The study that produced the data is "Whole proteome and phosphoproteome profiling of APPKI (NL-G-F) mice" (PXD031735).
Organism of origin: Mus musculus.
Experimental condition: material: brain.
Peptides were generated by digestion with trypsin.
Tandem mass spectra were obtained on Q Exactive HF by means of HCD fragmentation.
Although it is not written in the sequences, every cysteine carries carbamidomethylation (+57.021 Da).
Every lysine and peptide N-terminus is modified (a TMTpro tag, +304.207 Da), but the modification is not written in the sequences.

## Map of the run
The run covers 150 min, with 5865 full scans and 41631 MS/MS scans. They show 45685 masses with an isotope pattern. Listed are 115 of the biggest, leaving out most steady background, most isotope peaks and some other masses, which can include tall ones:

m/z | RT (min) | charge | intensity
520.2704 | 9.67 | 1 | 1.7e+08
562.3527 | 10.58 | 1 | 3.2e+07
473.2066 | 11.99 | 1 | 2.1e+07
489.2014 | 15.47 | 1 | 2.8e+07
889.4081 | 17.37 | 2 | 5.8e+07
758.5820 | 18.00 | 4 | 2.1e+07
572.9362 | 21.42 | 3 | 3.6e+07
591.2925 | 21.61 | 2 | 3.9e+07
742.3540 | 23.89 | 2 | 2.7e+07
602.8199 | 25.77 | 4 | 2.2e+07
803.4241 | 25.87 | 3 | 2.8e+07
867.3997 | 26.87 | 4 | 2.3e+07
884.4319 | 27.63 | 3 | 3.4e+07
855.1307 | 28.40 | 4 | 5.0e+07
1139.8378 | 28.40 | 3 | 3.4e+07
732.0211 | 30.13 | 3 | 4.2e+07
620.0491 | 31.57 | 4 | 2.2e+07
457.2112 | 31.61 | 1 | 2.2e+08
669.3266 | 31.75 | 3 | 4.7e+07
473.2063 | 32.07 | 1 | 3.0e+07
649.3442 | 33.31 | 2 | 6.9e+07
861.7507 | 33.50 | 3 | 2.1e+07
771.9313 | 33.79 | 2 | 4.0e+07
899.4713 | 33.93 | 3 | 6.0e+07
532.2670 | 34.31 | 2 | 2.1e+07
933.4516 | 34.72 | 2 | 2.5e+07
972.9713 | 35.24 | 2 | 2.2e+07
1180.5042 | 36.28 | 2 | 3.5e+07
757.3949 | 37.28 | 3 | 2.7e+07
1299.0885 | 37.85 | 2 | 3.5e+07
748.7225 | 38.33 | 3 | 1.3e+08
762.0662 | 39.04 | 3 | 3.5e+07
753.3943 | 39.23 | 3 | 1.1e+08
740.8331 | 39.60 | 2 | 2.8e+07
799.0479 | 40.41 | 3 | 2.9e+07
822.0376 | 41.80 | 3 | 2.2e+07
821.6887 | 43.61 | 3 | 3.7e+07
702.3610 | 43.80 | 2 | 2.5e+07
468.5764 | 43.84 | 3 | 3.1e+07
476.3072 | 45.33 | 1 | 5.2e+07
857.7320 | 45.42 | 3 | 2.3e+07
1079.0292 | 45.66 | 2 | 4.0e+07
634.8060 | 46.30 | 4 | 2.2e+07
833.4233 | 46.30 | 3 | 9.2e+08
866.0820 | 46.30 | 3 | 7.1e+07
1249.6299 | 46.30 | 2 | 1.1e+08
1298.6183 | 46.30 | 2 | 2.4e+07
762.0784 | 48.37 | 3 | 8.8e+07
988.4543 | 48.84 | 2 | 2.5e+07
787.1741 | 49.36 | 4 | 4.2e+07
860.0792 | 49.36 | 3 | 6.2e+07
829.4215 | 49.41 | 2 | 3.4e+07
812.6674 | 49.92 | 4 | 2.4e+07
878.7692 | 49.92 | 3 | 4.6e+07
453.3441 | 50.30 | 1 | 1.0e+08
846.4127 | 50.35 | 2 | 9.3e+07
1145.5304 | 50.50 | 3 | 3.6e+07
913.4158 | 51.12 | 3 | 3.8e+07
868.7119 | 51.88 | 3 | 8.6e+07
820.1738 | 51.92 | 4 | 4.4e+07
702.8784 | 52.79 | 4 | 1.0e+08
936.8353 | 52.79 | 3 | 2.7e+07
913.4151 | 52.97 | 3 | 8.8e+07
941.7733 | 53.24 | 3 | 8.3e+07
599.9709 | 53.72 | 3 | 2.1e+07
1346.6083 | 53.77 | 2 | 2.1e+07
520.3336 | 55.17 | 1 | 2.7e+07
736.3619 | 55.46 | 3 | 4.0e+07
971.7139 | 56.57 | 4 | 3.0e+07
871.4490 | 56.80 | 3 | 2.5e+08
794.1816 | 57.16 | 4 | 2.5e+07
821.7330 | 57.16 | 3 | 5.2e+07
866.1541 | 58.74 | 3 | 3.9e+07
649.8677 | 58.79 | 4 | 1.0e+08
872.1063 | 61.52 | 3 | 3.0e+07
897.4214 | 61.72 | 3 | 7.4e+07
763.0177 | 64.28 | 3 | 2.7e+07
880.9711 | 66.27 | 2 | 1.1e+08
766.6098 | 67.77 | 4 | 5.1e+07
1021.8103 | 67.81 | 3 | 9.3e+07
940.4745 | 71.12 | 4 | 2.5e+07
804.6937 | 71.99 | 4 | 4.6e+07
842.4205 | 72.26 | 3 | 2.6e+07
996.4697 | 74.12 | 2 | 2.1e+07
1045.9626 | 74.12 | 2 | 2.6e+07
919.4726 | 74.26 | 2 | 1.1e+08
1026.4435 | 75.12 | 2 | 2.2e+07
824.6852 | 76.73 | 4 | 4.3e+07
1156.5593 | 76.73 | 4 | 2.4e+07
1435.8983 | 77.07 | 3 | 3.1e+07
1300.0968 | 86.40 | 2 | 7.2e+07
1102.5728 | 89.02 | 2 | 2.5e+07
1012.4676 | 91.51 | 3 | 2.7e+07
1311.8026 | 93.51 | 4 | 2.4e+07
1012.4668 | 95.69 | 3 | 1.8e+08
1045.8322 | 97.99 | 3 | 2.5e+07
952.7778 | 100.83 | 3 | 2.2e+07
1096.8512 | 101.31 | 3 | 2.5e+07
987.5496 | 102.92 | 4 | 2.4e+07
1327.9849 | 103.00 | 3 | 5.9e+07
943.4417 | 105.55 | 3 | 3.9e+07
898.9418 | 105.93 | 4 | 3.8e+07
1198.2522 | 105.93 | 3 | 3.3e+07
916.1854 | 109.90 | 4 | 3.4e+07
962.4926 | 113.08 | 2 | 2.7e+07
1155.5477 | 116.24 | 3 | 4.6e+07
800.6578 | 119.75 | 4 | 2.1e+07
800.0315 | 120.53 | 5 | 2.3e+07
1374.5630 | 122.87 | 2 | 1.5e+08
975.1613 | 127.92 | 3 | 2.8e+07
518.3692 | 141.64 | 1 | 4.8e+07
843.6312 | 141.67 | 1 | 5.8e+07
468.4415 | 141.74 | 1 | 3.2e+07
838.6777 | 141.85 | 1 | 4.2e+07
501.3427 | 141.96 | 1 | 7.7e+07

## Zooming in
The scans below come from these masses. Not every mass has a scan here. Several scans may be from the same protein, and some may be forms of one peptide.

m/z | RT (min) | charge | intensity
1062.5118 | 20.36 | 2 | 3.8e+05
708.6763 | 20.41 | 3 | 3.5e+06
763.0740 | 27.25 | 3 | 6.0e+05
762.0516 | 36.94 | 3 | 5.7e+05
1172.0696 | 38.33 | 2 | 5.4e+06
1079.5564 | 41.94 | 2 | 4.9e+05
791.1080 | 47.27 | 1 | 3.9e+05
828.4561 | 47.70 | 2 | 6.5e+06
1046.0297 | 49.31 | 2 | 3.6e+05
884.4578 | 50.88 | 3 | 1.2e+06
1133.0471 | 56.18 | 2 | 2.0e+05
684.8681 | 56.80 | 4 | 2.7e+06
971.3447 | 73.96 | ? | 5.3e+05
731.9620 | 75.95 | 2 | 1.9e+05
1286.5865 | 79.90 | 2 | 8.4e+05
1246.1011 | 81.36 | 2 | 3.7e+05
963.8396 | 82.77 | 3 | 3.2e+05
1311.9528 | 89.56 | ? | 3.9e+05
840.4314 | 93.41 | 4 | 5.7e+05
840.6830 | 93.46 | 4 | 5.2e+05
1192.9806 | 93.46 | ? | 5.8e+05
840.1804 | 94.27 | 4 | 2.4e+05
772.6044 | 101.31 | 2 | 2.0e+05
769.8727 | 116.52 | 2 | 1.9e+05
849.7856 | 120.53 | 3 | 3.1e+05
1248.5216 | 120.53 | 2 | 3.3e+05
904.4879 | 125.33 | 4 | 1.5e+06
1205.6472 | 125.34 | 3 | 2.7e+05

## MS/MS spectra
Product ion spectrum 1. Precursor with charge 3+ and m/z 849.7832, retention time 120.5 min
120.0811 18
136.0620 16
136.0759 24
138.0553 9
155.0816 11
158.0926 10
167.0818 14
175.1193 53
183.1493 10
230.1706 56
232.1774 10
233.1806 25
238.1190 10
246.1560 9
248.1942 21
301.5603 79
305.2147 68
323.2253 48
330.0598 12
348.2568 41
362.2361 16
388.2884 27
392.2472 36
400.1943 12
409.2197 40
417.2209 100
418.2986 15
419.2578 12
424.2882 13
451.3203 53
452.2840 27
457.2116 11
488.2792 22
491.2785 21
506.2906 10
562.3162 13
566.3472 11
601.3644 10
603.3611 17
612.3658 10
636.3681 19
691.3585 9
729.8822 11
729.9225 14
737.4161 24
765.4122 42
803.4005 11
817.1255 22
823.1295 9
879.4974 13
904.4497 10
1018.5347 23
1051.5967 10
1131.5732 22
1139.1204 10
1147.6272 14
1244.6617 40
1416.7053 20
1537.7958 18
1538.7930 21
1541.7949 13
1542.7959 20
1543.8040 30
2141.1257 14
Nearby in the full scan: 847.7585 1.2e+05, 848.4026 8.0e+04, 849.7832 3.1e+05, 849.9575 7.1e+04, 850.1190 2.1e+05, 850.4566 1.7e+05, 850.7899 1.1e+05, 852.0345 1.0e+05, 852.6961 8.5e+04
Interpreted peaks: y1-NH3 158.0926, y1 175.1193, intact tag 305.2147, b1 362.2361, y3-NH3 400.1943, y3 417.2209, b2 419.2578, b3-H3PO4 488.2792, b4-H3PO4 601.3644, b7-H3PO4 2+ 603.3611, y7 803.4005, p-H3PO4 3+ 817.1255, y8 904.4497, y11 1131.5732, y12 1244.6617, y14 1416.7053
Possible peptides: {"GGS(+79.97)LKGDIGGLTSALDNQR": "very high, 99%"}
Protein: Voltage-dependent R-type calcium channel subunit alpha-1E (Cacna1e, Q61290)

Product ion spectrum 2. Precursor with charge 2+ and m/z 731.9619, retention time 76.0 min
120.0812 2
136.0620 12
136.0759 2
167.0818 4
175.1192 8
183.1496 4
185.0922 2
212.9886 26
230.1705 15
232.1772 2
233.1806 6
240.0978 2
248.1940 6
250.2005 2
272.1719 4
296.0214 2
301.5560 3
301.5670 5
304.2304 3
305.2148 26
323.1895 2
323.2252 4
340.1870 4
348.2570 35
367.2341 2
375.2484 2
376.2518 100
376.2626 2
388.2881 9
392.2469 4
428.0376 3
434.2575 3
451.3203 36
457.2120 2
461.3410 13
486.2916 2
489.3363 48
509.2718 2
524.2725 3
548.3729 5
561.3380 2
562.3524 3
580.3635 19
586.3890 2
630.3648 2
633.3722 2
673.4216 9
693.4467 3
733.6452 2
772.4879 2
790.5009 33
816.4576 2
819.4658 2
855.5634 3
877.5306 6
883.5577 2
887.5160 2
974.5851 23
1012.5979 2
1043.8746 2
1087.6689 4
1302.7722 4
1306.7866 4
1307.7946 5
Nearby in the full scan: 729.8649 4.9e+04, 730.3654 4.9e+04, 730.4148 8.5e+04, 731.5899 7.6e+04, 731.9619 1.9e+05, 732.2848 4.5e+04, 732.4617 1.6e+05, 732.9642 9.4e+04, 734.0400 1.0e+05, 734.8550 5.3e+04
Interpreted peaks: internal PS-H2O 167.0818, internal PS 185.0922, intact tag 305.2148, internal PIE 340.1870, a1 348.2570, b1 376.2518, y1 451.3203, a2 461.3410, b2 489.3363, internal PSPIE 524.2725, y2-H2O 562.3524, y2 580.3635, b3 586.3890, b4 673.4216, y3 693.4467, y4-H2O 772.4879, y4 790.5009, a6 855.5634, y5 877.5306, b6 883.5577, y6 974.5851, b7 1012.5979, y7 1087.6689
Possible peptides: {"ALPSPIEK": "very high, 99%"}
Protein: Ig gamma-2A chain C region secreted form (P01864)

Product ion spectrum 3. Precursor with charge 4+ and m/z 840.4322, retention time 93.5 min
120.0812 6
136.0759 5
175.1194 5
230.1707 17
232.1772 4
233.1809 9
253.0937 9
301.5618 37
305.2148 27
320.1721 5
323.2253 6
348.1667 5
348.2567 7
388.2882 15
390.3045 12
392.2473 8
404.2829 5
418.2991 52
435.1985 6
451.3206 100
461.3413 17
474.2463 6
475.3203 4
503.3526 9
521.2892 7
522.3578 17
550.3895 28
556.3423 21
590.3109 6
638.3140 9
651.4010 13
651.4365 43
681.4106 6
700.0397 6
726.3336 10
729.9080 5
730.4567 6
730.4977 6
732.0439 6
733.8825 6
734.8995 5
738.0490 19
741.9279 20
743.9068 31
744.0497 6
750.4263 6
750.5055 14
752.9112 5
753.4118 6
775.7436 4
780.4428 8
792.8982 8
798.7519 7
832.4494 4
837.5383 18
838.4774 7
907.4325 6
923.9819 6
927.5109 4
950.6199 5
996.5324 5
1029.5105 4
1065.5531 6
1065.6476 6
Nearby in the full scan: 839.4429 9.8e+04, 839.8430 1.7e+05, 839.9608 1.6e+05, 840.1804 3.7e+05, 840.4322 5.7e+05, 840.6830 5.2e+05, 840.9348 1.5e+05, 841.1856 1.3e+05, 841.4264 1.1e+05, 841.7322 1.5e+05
Interpreted peaks: F immonium 120.0812, intact tag 305.2148, b1 392.2473, y1 451.3206, b2 521.2892, y2 550.3895, b3-H3PO4 590.3109, y3 651.4365, b8-H3PO4 2+ 743.9068, y4 750.5055, b8 2+ 792.8982, y5 837.5383, y13-H3PO4 2+ 838.4774, b6-H3PO4 907.4325, y6 950.6199, b13-H3PO4 2+ 1029.5105, y7 1065.6476
Possible peptides: {"SES(+79.97)TSEFKPGHS(+79.97)LHDLSVTVK picked at isotope +1": "moderate, 65%", "SESTS(+79.97)EFKPGHS(+79.97)LHDLSVTVK picked at isotope +1": "very low, 15%", "SEST(+79.97)SEFKPGHS(+79.97)LHDLSVTVK picked at isotope +1": "very low, 15%"}
Protein: Probable G-protein coupled receptor 34 (Gpr34, Q9R1K6)

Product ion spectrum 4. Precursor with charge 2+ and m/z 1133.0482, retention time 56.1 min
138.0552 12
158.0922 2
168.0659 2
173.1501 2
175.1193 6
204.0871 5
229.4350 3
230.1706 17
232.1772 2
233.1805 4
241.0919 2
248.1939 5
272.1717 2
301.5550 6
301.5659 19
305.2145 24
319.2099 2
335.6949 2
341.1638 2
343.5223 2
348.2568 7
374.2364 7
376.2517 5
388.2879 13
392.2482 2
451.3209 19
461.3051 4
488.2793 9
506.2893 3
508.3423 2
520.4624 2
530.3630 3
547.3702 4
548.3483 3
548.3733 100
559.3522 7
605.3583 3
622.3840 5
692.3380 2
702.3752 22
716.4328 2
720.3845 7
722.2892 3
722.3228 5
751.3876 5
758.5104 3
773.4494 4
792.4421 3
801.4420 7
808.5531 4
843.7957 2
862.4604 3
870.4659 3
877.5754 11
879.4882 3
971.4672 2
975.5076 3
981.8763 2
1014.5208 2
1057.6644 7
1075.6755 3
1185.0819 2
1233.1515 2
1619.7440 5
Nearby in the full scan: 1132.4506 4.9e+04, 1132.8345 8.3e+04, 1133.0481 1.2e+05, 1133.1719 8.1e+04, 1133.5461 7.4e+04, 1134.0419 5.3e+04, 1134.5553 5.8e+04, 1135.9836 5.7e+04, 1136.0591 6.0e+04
Interpreted peaks: intact tag 305.2145, b1 392.2482, y1 451.3209, b2-H2O 488.2793, b2 506.2893, y2-H2O 530.3630, y2 548.3733, b3 605.3583, b4-H2O 702.3752, b4 720.3845, y4 792.4421, b5-H2O 801.4420, b7-H3PO4 975.5076, b13-H3PO4 1619.7440
Possible peptides: {"SNVDVS(+79.97)SGVEDEDPK": "low, 55%", "SNVDVSS(+79.97)GVEDEDPK": "low, 40%"}
Protein: Membrane-associated phosphatidylinositol transfer protein 3 (Pitpnm3, Q3UHE1)

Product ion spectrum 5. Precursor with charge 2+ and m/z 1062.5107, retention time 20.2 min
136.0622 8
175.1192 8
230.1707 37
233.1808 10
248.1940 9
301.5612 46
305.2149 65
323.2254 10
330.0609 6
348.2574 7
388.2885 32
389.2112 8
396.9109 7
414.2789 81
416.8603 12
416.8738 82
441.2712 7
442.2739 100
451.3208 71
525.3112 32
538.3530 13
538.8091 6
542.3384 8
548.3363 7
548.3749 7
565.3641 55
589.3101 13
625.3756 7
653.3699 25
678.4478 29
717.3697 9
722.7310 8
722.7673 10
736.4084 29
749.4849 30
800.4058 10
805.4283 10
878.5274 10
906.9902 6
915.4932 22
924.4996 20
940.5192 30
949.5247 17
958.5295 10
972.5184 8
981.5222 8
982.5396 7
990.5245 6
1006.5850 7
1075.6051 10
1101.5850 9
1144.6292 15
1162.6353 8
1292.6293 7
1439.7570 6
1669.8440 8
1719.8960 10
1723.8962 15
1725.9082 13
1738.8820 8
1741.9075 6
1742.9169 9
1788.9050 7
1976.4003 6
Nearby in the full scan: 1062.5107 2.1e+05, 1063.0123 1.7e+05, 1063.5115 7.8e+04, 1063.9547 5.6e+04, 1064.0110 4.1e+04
Interpreted peaks: intact tag 305.2149, a1 414.2789, b1 442.2739, y1 451.3208, b2-CH4SO 525.3112, y2-NH3 548.3363, y2 565.3641, b2 589.3101, b3-CH4SO 653.3699, y3 678.4478, b3 717.3697, y4 749.4849, b4-CH4SO 800.4058, y5 878.5274, y6 1006.5850, y7-H3PO4 1075.6051, y8-H3PO4 1162.6353
Possible peptides: {"HM(+15.99)QM(+15.99)SS(+79.97)QEALNK": "high, 85%", "HM(+15.99)QM(+15.99)S(+79.97)SQEALNK": "very low, 10%"}
Protein: Voltage-dependent R-type calcium channel subunit alpha-1E (Cacna1e, Q61290)

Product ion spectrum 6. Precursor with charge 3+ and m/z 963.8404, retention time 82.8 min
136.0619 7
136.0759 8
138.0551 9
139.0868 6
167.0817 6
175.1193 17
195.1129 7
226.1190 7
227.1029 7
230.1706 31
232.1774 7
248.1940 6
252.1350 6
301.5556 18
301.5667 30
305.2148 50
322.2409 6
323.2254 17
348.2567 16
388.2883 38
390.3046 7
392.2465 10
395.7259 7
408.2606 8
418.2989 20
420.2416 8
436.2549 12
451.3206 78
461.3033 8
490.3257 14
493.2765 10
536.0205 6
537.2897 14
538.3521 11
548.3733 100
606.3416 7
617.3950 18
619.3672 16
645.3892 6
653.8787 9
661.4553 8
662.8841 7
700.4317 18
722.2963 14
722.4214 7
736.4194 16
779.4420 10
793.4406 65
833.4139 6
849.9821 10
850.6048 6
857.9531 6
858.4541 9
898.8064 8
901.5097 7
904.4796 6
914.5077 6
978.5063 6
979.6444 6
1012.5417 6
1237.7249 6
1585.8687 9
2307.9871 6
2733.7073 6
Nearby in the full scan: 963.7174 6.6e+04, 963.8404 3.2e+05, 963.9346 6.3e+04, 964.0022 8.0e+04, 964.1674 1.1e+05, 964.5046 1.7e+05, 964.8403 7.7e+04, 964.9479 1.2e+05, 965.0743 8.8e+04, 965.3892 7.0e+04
Interpreted peaks: intact tag 305.2148, a1 390.3046, b1 418.2989, y1 451.3206, b3 2+ 490.3257, y2 548.3733, y3-H3PO4 617.3950, b5 2+ 619.3672, b6-H2O 2+ 653.8787, b6 2+ 662.8841, b7 2+ 736.4194, b8 2+ 793.4406, b9 2+ 849.9821, b2 850.6048, b3 979.6444, b5 1237.7249, b8 1585.8687
Possible peptides: {"LKEEESFNIQNSM(+15.99)S(+79.97)PK": "high, 95%", "LKEEESFNIQNS(+79.97)M(+15.99)SPK": "very low, 5%"}
Protein: Chondroitin sulfate proteoglycan 5 (Cspg5, Q71M36)

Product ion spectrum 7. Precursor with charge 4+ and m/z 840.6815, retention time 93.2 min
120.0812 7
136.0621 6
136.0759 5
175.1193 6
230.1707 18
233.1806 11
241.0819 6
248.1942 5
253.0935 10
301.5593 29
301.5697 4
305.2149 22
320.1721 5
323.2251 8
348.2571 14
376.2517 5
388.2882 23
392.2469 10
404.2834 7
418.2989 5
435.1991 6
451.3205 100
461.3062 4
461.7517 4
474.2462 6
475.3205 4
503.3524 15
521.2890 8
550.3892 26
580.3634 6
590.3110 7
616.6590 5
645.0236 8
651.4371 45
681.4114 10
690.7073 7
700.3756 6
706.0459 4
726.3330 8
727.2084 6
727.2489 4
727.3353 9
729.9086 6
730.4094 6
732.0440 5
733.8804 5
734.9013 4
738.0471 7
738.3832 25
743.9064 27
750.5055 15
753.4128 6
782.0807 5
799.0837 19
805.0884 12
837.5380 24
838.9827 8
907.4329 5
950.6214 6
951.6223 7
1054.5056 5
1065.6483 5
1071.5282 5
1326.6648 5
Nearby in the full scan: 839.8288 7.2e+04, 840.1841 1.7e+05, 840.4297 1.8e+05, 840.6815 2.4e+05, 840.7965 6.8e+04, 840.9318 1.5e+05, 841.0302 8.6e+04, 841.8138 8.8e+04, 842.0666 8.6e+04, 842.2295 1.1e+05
Interpreted peaks: F immonium 120.0812, internal HD 253.0935, intact tag 305.2149, b1 392.2469, y1 451.3205, b2 521.2890, y2 550.3892, b3-H3PO4 590.3110, y3 651.4371, b8-H3PO4 2+ 743.9064, y4 750.5055, y5 837.5380, b6-H3PO4 907.4329, y6 950.6214, y6 M+1 951.6223, b7-H3PO4 1054.5056, y7 1065.6483
Possible peptides: {"SES(+79.97)TSEFKPGHS(+79.97)LHDLSVTVK picked at isotope +2": "moderate, 65%", "SESTS(+79.97)EFKPGHS(+79.97)LHDLSVTVK picked at isotope +2": "very low, 15%", "SEST(+79.97)SEFKPGHS(+79.97)LHDLSVTVK picked at isotope +2": "very low, 15%"}
Protein: Probable G-protein coupled receptor 34 (Gpr34, Q9R1K6)

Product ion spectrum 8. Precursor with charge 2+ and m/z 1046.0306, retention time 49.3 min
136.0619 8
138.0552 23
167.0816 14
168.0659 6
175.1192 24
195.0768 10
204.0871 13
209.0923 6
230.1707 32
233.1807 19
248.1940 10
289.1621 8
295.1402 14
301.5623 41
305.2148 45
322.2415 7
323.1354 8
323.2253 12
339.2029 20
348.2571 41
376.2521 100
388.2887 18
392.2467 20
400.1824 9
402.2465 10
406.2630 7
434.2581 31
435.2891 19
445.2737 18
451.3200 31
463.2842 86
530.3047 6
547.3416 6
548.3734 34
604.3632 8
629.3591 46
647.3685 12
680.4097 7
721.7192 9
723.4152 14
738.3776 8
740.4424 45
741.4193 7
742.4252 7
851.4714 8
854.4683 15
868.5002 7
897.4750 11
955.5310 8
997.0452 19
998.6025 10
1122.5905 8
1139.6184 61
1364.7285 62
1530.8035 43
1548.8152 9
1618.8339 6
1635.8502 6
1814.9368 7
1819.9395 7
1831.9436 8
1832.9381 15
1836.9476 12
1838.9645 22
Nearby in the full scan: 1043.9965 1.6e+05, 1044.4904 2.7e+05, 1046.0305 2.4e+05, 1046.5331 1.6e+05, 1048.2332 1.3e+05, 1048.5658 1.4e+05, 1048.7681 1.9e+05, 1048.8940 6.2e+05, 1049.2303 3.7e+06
Interpreted peaks: y1 175.1192, y2 289.1621, intact tag 305.2148, internal QPL 339.2029, a1 348.2571, b1 376.2521, internal QPSS 400.1824, y3 402.2465, a2 435.2891, b2-H2O 445.2737, b2 463.2842, y4 530.3047, b4-H3PO4 629.3591, y6-NH3 723.4152, y6 740.4424, y7-NH3 851.4714, b6-H3PO4 854.4683, y7 868.5002, y8 955.5310, p-H3PO4 2+ 997.0452, y10-NH3 1122.5905, y10 1139.6184, y12 1364.7285, y14-H3PO4 1530.8035
Possible peptides: {"ASPS(+79.97)PQPSSQPLQINR": "very high, 98%"}
Protein: Echinoderm microtubule-associated protein-like 4 (Eml4, Q3UMY5)

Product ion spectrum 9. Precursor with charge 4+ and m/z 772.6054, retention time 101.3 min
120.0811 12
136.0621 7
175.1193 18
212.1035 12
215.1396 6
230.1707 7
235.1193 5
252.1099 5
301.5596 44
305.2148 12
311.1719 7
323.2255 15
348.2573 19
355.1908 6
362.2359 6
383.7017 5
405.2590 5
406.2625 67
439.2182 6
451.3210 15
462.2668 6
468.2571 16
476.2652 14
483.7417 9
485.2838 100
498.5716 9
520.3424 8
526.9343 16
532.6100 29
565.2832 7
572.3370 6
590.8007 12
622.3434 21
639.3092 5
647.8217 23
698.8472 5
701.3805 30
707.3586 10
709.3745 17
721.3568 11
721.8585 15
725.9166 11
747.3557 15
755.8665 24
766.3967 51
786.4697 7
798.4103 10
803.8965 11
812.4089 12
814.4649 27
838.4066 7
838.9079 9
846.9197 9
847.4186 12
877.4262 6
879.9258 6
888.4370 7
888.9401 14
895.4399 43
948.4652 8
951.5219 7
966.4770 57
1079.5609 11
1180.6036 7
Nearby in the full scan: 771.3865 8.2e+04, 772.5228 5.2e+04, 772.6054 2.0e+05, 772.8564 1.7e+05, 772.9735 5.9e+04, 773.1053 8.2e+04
Interpreted peaks: F immonium 120.0811, y1 175.1193, internal PN 212.1035, internal HP 235.1193, internal HN 252.1099, intact tag 305.2148, internal PNV 311.1719, y6 2+ 355.1908, y7 2+ 383.7017, b1 406.2625, y8-H2O 2+ 439.2182, y4-NH3 468.2571, b6-H3PO4 2+ 476.2652, y9 2+ 483.7417, y4 485.2838, b3-H3PO4 572.3370, b8-H3PO4 2+ 590.8007, y5 622.3434, b9-H3PO4 2+ 647.8217, b4-H3PO4 701.3805, y6 709.3745, b10-H3PO4 2+ 721.3568, b10-H3PO4 2+ M+1 721.8585, y7 766.3967, b5-H3PO4 814.4649, y8-H2O 877.4262, y8 895.4399, y9-H2O 948.4652, b6-H3PO4 951.5219, y9 966.4770, y10 1079.5609, b8-H3PO4 1180.6036
Possible peptides: {"TPS(+79.97)ELHNDNFSLST(+79.97)IAEGSHPNVR picked at isotope +1": "low, 40%", "TPS(+79.97)ELHNDNFSLS(+79.97)TIAEGSHPNVR picked at isotope +1": "very low, 35%", "TPS(+79.97)ELHNDNFS(+79.97)LSTIAEGSHPNVR picked at isotope +1": "very low, 25%"}
Protein: Chondroitin sulfate proteoglycan 5 (Cspg5, Q71M36)

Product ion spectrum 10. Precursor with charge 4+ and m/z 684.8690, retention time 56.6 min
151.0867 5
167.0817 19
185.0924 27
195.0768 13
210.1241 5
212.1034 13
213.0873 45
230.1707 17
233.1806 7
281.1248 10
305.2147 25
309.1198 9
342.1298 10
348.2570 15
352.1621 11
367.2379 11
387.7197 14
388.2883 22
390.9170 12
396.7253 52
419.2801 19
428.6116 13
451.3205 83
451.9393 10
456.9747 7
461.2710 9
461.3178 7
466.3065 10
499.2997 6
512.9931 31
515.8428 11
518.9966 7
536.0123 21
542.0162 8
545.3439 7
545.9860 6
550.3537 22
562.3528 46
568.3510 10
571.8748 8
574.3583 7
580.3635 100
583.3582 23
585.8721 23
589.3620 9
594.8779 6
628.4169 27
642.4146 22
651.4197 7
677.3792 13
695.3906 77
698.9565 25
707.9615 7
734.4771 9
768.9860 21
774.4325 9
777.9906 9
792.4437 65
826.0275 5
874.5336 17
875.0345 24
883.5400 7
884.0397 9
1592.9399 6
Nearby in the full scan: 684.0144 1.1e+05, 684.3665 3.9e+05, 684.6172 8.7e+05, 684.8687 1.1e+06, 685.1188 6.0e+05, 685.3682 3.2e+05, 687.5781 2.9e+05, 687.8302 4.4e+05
Interpreted peaks: internal PD-CO 185.0924, internal PN 212.1034, internal PD 213.0873, intact tag 305.2147, internal PDE 342.1298, y4-H2O 2+ 387.7197, y4 2+ 396.7253, y1 451.3205, b6 3+ 461.2710, b1 461.3178, b3 2+ 515.8428, b4-H3PO4 2+ 550.3537, y2-H2O 562.3528, y2 580.3635, b5-H3PO4 2+ 585.8721, b6-H3PO4 2+ 642.4146, y3-H2O 677.3792, y3 695.3906, b7-H3PO4 2+ 698.9565, b8-H3PO4 2+ 734.4771, y4-H2O 774.4325, y4 792.4437
Possible peptides: {"RKHS(+79.97)AILAS(+79.97)PNPDEK picked at isotope +1": "very high, 98%"}
Protein: Syntaxin-1A (Stx1a, O35526)

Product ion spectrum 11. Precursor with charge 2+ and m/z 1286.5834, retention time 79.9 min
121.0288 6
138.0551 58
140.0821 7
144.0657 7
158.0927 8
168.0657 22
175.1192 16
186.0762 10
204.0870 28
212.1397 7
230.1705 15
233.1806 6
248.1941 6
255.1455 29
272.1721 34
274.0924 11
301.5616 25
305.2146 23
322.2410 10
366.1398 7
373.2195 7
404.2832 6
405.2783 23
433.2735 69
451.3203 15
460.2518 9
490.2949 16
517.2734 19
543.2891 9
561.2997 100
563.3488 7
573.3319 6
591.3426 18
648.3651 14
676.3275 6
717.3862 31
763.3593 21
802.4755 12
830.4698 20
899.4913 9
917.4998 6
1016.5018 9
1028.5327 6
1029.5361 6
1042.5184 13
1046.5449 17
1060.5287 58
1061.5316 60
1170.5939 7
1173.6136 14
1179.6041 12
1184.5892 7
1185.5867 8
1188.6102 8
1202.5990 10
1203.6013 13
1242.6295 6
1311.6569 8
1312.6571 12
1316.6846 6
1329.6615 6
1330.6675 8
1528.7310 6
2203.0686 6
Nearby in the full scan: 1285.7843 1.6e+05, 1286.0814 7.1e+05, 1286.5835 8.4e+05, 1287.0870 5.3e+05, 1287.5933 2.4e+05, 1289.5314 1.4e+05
Interpreted peaks: y1-NH3 158.0927, y1 175.1192, y2-NH3 255.1455, y2 272.1721, intact tag 305.2146, y3 373.2195, a1 405.2783, b1 433.2735, y4 460.2518, b2 490.2949, y5-H2O 543.2891, y5 561.2997, a3 563.3488, b3-H2O 573.3319, b3 591.3426, b4 648.3651, y6 676.3275, b5-H3PO4 717.3862, y7 763.3593, b6-H3PO4 830.4698, b7-H3PO4 917.4998, y10-H2O 1042.5184, b8-H3PO4 1046.5449, y10 1060.5287, y10 M+1 1061.5316, y11 1173.6136, y12-H3PO4 1242.6295, y13-H3PO4 1329.6615, y13-H3PO4 M+1 1330.6675
Possible peptides: {"QGTGS(+79.97)LSESS(+79.97)IPSISDTSTPR picked at isotope +1": "low, 55%", "QGTGSLS(+79.97)ESS(+79.97)IPSISDTSTPR picked at isotope +1": "very low, 35%"}
Protein: Voltage-dependent R-type calcium channel subunit alpha-1E (Cacna1e, Q61290)

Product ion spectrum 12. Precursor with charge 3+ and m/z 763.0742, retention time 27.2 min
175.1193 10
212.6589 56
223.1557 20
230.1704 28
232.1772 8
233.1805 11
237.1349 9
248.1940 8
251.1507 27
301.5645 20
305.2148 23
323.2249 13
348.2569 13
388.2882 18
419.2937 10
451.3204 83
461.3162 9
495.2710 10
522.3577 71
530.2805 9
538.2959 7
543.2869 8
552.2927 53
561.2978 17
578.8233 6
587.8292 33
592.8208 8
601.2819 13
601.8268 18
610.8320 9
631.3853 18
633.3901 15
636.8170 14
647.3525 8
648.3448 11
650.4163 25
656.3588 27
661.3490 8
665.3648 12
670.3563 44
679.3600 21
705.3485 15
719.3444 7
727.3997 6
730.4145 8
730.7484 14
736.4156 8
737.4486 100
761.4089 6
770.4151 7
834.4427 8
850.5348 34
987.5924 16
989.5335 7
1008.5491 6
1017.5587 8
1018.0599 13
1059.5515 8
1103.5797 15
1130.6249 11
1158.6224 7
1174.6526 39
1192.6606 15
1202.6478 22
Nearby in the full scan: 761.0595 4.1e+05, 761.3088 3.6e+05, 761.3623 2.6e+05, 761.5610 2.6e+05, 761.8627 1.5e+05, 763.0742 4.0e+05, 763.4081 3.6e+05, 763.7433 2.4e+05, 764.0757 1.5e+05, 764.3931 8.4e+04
Interpreted peaks: internal HL-CO 223.1557, internal VH 237.1349, internal HL 251.1507, intact tag 305.2148, y1 451.3204, b1 461.3162, b6-H3PO4 2+ 495.2710, y2 522.3577, b7-H3PO4 2+ 552.2927, b7 2+ 601.2819, b8-H3PO4 2+ 601.8268, b3-H3PO4 631.3853, y3-NH3 633.3901, y3 650.4163, b9-H3PO4 2+ 670.3563, b9 2+ 719.3444, p-H3PO4 3+ 730.4145, p-H3PO4 3+ M+1 730.7484, y4 737.4486, b11-H3PO4 2+ 770.4151, b12-H3PO4 2+ 834.4427, y5 850.5348, y6 987.5924, b6-H3PO4 989.5335, b7-H3PO4 1103.5797, b8-H3PO4 1202.6478
Possible peptides: {"RTS(+79.97)TQENVHLSQAK": "low, 55%", "RT(+79.97)STQENVHLSQAK": "very low, 25%", "RTST(+79.97)QENVHLSQAK": "very low, 15%"}
Protein: Membrane-bound glycerophospholipid O-acyltransferase 2 (Mboat2, Q8R3I2)

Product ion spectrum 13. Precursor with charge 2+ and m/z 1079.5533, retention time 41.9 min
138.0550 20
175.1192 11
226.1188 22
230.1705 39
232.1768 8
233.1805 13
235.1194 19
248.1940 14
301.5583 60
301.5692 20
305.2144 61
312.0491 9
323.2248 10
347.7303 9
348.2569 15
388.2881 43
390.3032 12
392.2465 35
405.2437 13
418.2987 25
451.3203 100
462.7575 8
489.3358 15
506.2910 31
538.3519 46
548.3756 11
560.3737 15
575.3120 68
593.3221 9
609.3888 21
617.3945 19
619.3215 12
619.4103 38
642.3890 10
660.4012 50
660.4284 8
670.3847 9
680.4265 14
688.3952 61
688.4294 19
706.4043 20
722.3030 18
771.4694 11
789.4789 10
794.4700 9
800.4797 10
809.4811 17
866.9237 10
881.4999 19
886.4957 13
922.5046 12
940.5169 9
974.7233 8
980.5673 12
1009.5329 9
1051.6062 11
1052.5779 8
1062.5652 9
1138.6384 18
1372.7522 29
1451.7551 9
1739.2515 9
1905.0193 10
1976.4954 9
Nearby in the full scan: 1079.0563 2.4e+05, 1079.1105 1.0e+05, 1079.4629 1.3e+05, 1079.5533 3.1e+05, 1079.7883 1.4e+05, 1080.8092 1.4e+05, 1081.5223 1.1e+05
Interpreted peaks: intact tag 305.2144, b1 392.2465, y1 451.3203, b2 506.2910, y2 538.3519, b3-H3PO4 575.3120, y3 609.3888, y4 680.4265, b4-H3PO4 688.3952, y5 794.4700, y6 881.4999, b6-H3PO4 922.5046, y7 980.5673, b7-H3PO4 1009.5329, y8 1051.6062, y9 1138.6384, y11 1372.7522, b12-H3PO4 1451.7551
Possible peptides: {"SNS(+79.97)LPHSAVSNAASK": "low, 60%", "SNSLPHS(+79.97)AVSNAASK": "very low, 30%"}
Protein: WD repeat-containing protein 20 (Wdr20, Q3UWE6)

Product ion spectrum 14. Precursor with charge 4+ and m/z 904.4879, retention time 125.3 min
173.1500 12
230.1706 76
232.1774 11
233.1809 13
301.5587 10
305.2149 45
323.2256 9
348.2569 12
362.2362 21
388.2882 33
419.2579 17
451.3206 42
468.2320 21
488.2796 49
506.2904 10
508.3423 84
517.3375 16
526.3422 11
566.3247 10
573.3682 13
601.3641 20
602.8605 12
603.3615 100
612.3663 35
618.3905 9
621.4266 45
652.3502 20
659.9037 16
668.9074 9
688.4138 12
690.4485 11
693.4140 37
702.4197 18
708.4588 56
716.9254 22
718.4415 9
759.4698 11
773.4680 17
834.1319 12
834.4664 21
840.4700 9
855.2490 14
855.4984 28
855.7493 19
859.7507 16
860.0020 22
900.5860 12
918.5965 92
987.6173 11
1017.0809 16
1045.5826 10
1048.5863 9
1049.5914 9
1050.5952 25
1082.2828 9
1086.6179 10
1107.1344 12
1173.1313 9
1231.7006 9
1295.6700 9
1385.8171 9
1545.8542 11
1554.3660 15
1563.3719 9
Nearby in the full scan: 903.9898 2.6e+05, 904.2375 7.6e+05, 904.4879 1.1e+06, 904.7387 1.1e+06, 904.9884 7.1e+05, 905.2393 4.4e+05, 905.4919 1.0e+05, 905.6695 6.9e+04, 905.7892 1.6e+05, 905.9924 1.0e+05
Interpreted peaks: intact tag 305.2149, b1 362.2362, b2 419.2579, y1 451.3206, b3-H3PO4 488.2796, y2 508.3423, b5-H3PO4 2+ 517.3375, b5 2+ 566.3247, b4-H3PO4 601.3641, b7-H3PO4 2+ 603.3615, y3 621.4266, b7 2+ 652.3502, b8-H3PO4 2+ 659.9037, b9-H3PO4 2+ 688.4138, y4-H2O 690.4485, y10-H3PO4 2+ 693.4140, y4 708.4588, b10-H3PO4 2+ 716.9254, internal LKGD 718.4415, b11-H3PO4 2+ 773.4680, y6-H2O 900.5860, y6 918.5965, y7-H3PO4 987.6173, b16-H3PO4 2+ 1017.0809, y18-H3PO4 2+ 1050.5952, y19-H3PO4 2+ 1107.1344, y10-H3PO4 1385.8171
Possible peptides: {"GGS(+79.97)LKGDIGGLTSALDNQRS(+79.97)PLSLGK picked at isotope +1": "very high, 98%"}
Protein: Voltage-dependent R-type calcium channel subunit alpha-1E (Cacna1e, Q61290)

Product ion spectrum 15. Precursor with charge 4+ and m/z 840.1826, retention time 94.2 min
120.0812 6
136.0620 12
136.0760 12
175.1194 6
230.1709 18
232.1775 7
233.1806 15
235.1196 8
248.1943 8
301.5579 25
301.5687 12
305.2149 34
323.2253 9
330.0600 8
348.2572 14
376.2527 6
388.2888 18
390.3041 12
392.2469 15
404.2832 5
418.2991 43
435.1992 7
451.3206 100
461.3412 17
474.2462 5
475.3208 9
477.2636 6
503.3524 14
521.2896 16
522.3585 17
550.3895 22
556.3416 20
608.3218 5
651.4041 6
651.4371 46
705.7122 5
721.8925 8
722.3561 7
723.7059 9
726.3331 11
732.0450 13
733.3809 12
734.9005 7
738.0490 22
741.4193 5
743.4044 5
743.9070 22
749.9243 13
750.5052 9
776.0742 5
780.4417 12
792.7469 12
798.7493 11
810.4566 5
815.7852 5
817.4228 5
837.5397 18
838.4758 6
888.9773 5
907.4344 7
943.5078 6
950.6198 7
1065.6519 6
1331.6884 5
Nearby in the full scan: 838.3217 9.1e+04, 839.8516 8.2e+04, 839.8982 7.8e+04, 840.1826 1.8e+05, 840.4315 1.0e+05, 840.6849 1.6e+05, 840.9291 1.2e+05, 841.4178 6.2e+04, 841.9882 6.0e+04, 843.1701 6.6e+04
Interpreted peaks: F immonium 120.0812, intact tag 305.2149, b1 392.2469, y1 451.3206, b2 521.2896, y2 550.3895, b3 608.3218, y3 651.4371, y10-NH3 2+ 733.3809, b8-H3PO4 2+ 743.9070, y4 750.5052, y5 837.5397, y13-H3PO4 2+ 838.4758, b6-H3PO4 907.4344, y6 950.6198, y7 1065.6519
Possible peptides: {"SESTS(+79.97)EFKPGHS(+79.97)LHDLSVTVK": "low, 55%", "SEST(+79.97)SEFKPGHS(+79.97)LHDLSVTVK": "low, 45%"}
Protein: Probable G-protein coupled receptor 34 (Gpr34, Q9R1K6)

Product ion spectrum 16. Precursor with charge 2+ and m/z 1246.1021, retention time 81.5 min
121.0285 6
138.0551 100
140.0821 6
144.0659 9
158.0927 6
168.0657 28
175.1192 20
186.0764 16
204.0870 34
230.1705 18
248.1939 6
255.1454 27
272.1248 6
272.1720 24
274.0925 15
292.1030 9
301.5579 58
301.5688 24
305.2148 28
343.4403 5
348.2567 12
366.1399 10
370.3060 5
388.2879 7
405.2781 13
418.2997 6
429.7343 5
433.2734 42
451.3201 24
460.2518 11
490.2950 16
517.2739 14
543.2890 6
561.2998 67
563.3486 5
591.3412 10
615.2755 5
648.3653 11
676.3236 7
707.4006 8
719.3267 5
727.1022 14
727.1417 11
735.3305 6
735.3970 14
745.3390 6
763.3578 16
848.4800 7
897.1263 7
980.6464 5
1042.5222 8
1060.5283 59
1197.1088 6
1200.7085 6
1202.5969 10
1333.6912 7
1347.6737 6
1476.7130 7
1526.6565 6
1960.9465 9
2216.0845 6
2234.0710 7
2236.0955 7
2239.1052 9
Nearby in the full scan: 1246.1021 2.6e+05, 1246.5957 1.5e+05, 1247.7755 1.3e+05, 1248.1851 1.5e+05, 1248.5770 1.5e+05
Interpreted peaks: y1-NH3 158.0927, y1 175.1192, y2-NH3 255.1454, y2 272.1720, intact tag 305.2148, a1 405.2781, b1 433.2734, y4 460.2518, b2 490.2950, y5-H2O 543.2890, y5 561.2998, a3 563.3486, b3 591.3412, b4 648.3653, y6 676.3236, a5 707.4006, b5 735.3970, y7 763.3578, b6 848.4800, y10-H2O 1042.5222, y10 1060.5283, p-H3PO4 2+ 1197.1088, b11-H3PO4 1333.6912, y13 1347.6737, y14 1476.7130, y20-H3PO4 1960.9465
Possible peptides: {"QGTGSLS(+79.97)ESSIPSISDTSTPR": "very high, 98%"}
Protein: Voltage-dependent R-type calcium channel subunit alpha-1E (Cacna1e, Q61290)

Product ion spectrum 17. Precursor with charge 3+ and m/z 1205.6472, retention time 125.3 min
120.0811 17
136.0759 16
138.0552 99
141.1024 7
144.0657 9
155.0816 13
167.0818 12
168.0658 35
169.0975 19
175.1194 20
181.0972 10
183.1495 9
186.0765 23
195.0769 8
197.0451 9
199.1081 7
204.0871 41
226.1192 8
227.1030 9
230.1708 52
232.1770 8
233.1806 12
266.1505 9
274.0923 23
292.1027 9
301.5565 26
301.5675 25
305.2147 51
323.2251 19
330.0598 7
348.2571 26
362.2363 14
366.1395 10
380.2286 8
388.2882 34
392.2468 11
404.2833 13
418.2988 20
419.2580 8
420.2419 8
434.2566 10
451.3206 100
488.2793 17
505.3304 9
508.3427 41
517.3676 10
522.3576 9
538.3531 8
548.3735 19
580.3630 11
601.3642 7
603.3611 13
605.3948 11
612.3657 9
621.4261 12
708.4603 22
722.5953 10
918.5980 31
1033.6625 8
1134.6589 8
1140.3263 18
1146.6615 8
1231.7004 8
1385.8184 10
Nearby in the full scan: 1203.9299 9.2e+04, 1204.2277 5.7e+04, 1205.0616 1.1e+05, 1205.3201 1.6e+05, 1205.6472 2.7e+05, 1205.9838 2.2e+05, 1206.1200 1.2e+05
Interpreted peaks: intact tag 305.2147, b1 362.2363, b2 419.2580, y1 451.3206, b3-H3PO4 488.2793, y2 508.3427, b4-H3PO4 601.3642, b7-H3PO4 2+ 603.3611, y3 621.4261, y4 708.4603, y6 918.5980, b5-H3PO4 1033.6625, y10-H3PO4 1385.8184
Possible peptides: {"GGS(+79.97)LKGDIGGLTSALDNQRS(+79.97)PLSLGK picked at isotope +1": "high, 85%"}
Protein: Voltage-dependent R-type calcium channel subunit alpha-1E (Cacna1e, Q61290)

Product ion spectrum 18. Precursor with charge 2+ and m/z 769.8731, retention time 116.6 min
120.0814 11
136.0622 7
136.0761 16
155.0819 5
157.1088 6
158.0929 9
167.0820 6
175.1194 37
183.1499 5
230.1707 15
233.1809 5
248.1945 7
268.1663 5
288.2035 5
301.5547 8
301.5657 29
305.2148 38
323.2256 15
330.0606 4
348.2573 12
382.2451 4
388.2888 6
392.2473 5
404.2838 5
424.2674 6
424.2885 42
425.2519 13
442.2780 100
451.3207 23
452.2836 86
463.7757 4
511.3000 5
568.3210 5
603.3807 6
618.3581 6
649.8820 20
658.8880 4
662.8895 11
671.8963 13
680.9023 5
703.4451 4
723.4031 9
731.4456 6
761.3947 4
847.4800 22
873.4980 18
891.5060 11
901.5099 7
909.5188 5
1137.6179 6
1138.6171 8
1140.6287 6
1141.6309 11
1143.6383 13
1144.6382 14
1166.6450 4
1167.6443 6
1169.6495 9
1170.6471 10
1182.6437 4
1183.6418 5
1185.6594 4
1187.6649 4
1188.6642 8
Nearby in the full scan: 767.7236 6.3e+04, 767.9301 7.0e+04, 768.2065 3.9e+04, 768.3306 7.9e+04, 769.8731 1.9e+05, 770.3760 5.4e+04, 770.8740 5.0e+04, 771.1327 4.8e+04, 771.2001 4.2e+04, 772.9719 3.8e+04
Interpreted peaks: F immonium 120.0814, y1-H2O 157.1088, y1-NH3 158.0929, y1 175.1194, internal PGL 268.1663, y2 288.2035, intact tag 305.2148, y4-H2O 424.2674, a1 424.2885, y4-NH3 425.2519, y4 442.2780, b1 452.2836, y5-H3PO4 511.3000, b3-H3PO4 618.3581, b4-H3PO4 731.4456
Possible peptides: {"FPS(+79.97)LTS(+79.97)PGLR": "high, 90%", "FPSLT(+79.97)S(+79.97)PGLR": "very low, 5%"}
Protein: NHS-like protein 2 (Nhsl2, B1AXH1)

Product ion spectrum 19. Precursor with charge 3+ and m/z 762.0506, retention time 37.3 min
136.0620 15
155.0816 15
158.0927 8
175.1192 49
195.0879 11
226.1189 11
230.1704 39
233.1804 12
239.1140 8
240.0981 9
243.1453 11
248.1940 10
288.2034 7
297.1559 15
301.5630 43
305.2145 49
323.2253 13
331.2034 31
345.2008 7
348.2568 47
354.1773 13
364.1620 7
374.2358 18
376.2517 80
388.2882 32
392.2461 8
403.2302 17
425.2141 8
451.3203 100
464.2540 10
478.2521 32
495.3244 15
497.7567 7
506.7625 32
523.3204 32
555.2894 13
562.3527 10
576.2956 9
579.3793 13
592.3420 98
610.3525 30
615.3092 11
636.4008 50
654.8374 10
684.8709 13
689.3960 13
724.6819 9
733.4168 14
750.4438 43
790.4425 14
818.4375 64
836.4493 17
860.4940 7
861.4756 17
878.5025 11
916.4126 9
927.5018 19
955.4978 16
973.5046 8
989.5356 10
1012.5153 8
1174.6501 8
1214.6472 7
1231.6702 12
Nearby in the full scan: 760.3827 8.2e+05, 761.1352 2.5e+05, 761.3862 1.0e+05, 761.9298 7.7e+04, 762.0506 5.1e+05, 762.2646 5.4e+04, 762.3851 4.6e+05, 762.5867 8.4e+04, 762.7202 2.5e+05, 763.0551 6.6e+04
Interpreted peaks: internal GP 155.0816, internal HG 195.0879, internal GPA 226.1189, internal PAQ 297.1559, intact tag 305.2145, a1 348.2568, internal GPAQ 354.1773, internal PEH 364.1620, b1 376.2517, internal PAQQ 425.2141, y1 451.3203, b6-H3PO4 2+ 478.2521, a2 495.3244, b7-H3PO4 2+ 506.7625, b2 523.3204, b8-H3PO4 2+ 555.2894, y2-NH3 562.3527, y2 579.3793, b3-H3PO4 592.3420, y3 636.4008, b10-H3PO4 2+ 654.8374, y10 2+ 684.8709, b4-H3PO4 689.3960, y4-NH3 733.4168, y4 750.4438, b5-H3PO4 818.4375, y5-NH3 861.4756, y5 878.5025, b5 916.4126, b6-H3PO4 955.4978, y6-NH3 989.5356, b7-H3PO4 1012.5153, y8 1174.6501, y9-NH3 1214.6472, y9 1231.6702
Possible peptides: {"AFS(+79.97)PEHGPAQQNGQK": "very high, 99%"}
Protein: Protein shisa-9 (Shisa9, Q9CZN4)

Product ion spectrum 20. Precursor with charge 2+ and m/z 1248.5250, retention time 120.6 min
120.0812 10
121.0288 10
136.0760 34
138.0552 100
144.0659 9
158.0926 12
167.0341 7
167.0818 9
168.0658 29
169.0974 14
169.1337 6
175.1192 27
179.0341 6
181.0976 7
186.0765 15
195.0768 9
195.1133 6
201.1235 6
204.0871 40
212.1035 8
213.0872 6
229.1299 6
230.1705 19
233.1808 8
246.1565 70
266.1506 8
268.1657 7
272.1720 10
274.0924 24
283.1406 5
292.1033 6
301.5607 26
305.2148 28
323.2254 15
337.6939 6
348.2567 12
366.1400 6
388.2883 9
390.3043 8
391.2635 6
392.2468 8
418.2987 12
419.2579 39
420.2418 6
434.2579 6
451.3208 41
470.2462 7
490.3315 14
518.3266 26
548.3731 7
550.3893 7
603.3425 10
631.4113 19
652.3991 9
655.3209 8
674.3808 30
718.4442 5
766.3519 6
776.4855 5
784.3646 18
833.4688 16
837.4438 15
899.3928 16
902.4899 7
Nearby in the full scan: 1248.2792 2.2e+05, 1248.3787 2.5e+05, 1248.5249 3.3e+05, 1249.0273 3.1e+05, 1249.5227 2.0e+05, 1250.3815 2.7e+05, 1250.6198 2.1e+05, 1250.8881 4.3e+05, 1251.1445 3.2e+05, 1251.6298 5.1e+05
Interpreted peaks: F immonium 120.0812, y1-NH3 158.0926, y1 175.1192, y2-NH3 229.1299, y2 246.1565, intact tag 305.2148, a1 391.2635, b1 419.2579, a2 490.3315, b2 518.3266, b3 631.4113, y5 655.3209, b4 718.4442, y6-H2O 766.3519, y6 784.3646, b5 833.4688, y7 899.3928, b6-H3PO4 902.4899
Possible peptides: {"NVLSDS(+79.97)VES(+79.97)SDDEFFDAR": "low, 45%", "NVLSDS(+79.97)VESS(+79.97)DDEFFDAR": "very low, 35%", "NVLSDSVES(+79.97)S(+79.97)DDEFFDAR": "very low, 10%"}
Protein: Membrane-associated phosphatidylinositol transfer protein 3 (Pitpnm3, Q3UHE1)

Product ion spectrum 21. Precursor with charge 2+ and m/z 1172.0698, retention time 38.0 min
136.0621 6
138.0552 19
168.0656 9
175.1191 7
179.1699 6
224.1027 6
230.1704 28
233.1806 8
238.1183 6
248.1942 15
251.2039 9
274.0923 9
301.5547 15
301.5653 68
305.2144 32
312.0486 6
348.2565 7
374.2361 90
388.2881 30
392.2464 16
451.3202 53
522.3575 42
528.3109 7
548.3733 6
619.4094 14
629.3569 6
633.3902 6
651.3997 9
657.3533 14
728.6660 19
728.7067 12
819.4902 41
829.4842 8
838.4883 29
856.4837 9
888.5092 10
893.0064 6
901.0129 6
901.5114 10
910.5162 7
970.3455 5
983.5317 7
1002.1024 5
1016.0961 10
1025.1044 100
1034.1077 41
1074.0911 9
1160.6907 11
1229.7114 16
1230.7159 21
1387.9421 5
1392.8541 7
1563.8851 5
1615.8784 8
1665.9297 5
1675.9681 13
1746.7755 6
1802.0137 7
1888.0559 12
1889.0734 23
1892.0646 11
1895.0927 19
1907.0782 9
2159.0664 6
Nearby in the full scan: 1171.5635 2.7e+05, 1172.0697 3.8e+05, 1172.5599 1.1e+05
Interpreted peaks: no ion series assigned
Possible peptides: no reliable match

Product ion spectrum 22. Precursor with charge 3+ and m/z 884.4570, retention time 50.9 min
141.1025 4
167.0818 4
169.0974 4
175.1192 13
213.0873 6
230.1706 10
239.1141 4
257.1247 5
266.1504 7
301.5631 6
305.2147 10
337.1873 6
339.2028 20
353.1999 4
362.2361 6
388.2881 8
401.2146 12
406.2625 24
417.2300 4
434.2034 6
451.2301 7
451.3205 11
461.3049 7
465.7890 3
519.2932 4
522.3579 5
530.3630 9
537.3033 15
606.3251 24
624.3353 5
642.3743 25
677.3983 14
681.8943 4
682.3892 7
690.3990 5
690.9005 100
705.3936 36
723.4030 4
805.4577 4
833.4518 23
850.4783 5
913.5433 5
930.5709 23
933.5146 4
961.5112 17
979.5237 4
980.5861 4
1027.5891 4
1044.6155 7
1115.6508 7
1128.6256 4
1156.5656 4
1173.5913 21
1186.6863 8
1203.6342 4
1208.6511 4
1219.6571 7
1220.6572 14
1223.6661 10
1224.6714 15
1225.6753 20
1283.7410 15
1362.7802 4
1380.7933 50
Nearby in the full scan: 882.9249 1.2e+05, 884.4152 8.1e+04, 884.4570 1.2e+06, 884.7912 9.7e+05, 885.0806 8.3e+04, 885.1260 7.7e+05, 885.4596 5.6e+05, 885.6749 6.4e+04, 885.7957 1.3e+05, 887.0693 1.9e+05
Interpreted peaks: internal PA-CO 141.1025, internal PA 169.0974, y1 175.1192, internal PD 213.0873, internal QQ 257.1247, internal PPA 266.1504, intact tag 305.2147, internal PPAA 337.1873, y3 401.2146, b1 406.2625, internal PPAAN 451.2301, y5 2+ 465.7890, b2-H2O 519.2932, internal PK 530.3630, b2 537.3033, b3-H3PO4 606.3251, y9 2+ 642.3743, y10-H2O 2+ 681.8943, y10-NH3 2+ 682.3892, y10 2+ 690.9005, b4-H3PO4 705.3936, b5-H3PO4 833.4518, y5-NH3 913.5433, y5 930.5709, b6-H3PO4 961.5112, y6-NH3 1027.5891, y6 1044.6155, y7 1115.6508, b8-H3PO4 1173.5913, y8 1186.6863, y9 1283.7410, y10-H2O 1362.7802, y10 1380.7933
Possible peptides: {"TMS(+79.97)VQQPDPPAANPKPER": "very high, 99%"}
Protein: Membrane-associated phosphatidylinositol transfer protein 3 (Pitpnm3, Q3UHE1)

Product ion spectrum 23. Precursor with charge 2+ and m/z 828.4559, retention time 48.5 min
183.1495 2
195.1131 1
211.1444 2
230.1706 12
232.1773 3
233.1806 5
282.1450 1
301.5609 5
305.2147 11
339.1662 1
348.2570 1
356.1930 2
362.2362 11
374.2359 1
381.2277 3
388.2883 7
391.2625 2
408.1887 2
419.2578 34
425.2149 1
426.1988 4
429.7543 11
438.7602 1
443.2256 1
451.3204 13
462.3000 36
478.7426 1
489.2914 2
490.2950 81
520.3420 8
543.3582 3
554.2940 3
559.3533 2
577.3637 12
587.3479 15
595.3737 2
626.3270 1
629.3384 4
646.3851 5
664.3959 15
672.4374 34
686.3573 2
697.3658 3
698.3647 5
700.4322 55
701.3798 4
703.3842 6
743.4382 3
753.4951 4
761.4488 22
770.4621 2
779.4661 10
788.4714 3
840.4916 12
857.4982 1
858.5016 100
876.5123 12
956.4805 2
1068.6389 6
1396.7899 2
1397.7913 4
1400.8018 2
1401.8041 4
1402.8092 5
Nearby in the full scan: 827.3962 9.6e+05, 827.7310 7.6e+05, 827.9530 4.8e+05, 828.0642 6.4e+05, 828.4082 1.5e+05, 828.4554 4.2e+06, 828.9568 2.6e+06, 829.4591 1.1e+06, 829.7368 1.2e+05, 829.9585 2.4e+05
Interpreted peaks: internal PL-CO 183.1495, internal PP 195.1131, internal PL 211.1444, internal PPS 282.1450, intact tag 305.2147, internal PPSG 339.1662, b1 362.2362, y5-H3PO4 2+ 381.2277, a2 391.2625, b2 419.2578, y6-H3PO4 2+ 429.7543, y1 451.3204, a3 462.3000, y6 2+ 478.7426, b3 490.2950, y2-H3PO4 520.3420, a4 559.3533, y3-H3PO4 577.3637, b4 587.3479, y4-H3PO4 664.3959, a5 672.4374, b5 700.4322, y5-H3PO4 761.4488, p-H3PO4 2+ 779.4661, y6-H3PO4 858.5016, y6 956.4805, y8-H3PO4 1068.6389
Possible peptides: {"GGAPLPPSGS(+79.97)K": "low, 50%", "GGAPLPPS(+79.97)GSK": "low, 50%"}
Protein: Vesicular inhibitory amino acid transporter (Slc32a1, O35633)

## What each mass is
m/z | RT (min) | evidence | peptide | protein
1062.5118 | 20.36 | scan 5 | HM(+15.99)QM(+15.99)SS(+79.97)QEALNK (site uncertain) | Cacna1e
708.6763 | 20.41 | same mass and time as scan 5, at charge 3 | HM(+15.99)QM(+15.99)SS(+79.97)QEALNK (site uncertain) | Cacna1e
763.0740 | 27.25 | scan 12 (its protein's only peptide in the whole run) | RTS(+79.97)TQENVHLSQAK (site uncertain) | Mboat2 (rests on one peptide)
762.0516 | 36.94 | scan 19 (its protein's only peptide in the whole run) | AFS(+79.97)PEHGPAQQNGQK | Shisa9 (rests on one peptide)
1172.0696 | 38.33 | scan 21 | unknown | -
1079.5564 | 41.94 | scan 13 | SNS(+79.97)LPHSAVSNAASK (site uncertain) | Wdr20
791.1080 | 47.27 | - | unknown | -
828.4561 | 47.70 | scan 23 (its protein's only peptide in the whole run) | GGAPLPPSGS(+79.97)K (site uncertain) | Slc32a1 (rests on one peptide)
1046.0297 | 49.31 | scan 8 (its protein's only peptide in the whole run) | ASPS(+79.97)PQPSSQPLQINR | Eml4 (rests on one peptide)
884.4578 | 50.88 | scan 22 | TMS(+79.97)VQQPDPPAANPKPER | Pitpnm3
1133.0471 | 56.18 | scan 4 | SNVDVS(+79.97)SGVEDEDPK (site uncertain) | Pitpnm3
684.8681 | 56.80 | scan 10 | RKHS(+79.97)AILAS(+79.97)PNPDEK picked at isotope +1 | Stx1a
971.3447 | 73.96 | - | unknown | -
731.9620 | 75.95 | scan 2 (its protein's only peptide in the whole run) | ALPSPIEK | Ig gamma-2A chain C region secreted form (P01864) (rests on one peptide)
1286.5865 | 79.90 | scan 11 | QGTGS(+79.97)LSESS(+79.97)IPSISDTSTPR picked at isotope +1 (site uncertain) | Cacna1e
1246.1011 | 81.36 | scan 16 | QGTGSLS(+79.97)ESSIPSISDTSTPR | Cacna1e
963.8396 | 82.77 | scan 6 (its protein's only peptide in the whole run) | LKEEESFNIQNSM(+15.99)S(+79.97)PK (site uncertain) | Cspg5 (rests on one peptide)
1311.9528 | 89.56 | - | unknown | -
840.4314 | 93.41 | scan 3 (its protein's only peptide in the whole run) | SES(+79.97)TSEFKPGHS(+79.97)LHDLSVTVK picked at isotope +1 (site uncertain) | Gpr34 (rests on one peptide)
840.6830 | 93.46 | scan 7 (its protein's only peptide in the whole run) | SES(+79.97)TSEFKPGHS(+79.97)LHDLSVTVK picked at isotope +2 (site uncertain) | Gpr34 (rests on one peptide)
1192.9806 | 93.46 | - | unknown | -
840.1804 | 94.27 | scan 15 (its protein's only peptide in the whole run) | SESTS(+79.97)EFKPGHS(+79.97)LHDLSVTVK (site uncertain) | Gpr34 (rests on one peptide)
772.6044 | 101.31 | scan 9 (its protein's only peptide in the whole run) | TPS(+79.97)ELHNDNFSLST(+79.97)IAEGSHPNVR picked at isotope +1 (site uncertain) | Cspg5 (rests on one peptide)
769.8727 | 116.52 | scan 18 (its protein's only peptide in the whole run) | FPS(+79.97)LTS(+79.97)PGLR (site uncertain) | Nhsl2 (rests on one peptide)
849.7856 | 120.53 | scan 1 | GGS(+79.97)LKGDIGGLTSALDNQR | Cacna1e
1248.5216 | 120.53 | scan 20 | NVLSDS(+79.97)VES(+79.97)SDDEFFDAR (site uncertain) | Pitpnm3
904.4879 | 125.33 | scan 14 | GGS(+79.97)LKGDIGGLTSALDNQRS(+79.97)PLSLGK picked at isotope +1 | Cacna1e
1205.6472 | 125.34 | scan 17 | GGS(+79.97)LKGDIGGLTSALDNQRS(+79.97)PLSLGK picked at isotope +1 | Cacna1e

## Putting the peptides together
- Scans 1, 5, 11, 14, 16 and 17: 4 peptides of Voltage-dependent R-type calcium channel subunit alpha-1E (Cacna1e, Q61290). These scans cover residues 789-800, 854-879 and 2093-2113 of its 2272 residues.
- Scans 4, 20 and 22: 3 peptides of Membrane-associated phosphatidylinositol transfer protein 3 (Pitpnm3, Q3UHE1). These scans cover residues 22-39, 321-335 and 926-943 of its 974 residues.
- Scans 6 and 9: 2 peptides of Chondroitin sulfate proteoglycan 5 (Cspg5, Q71M36). These scans cover residues 465-488 and 530-545 of its 566 residues.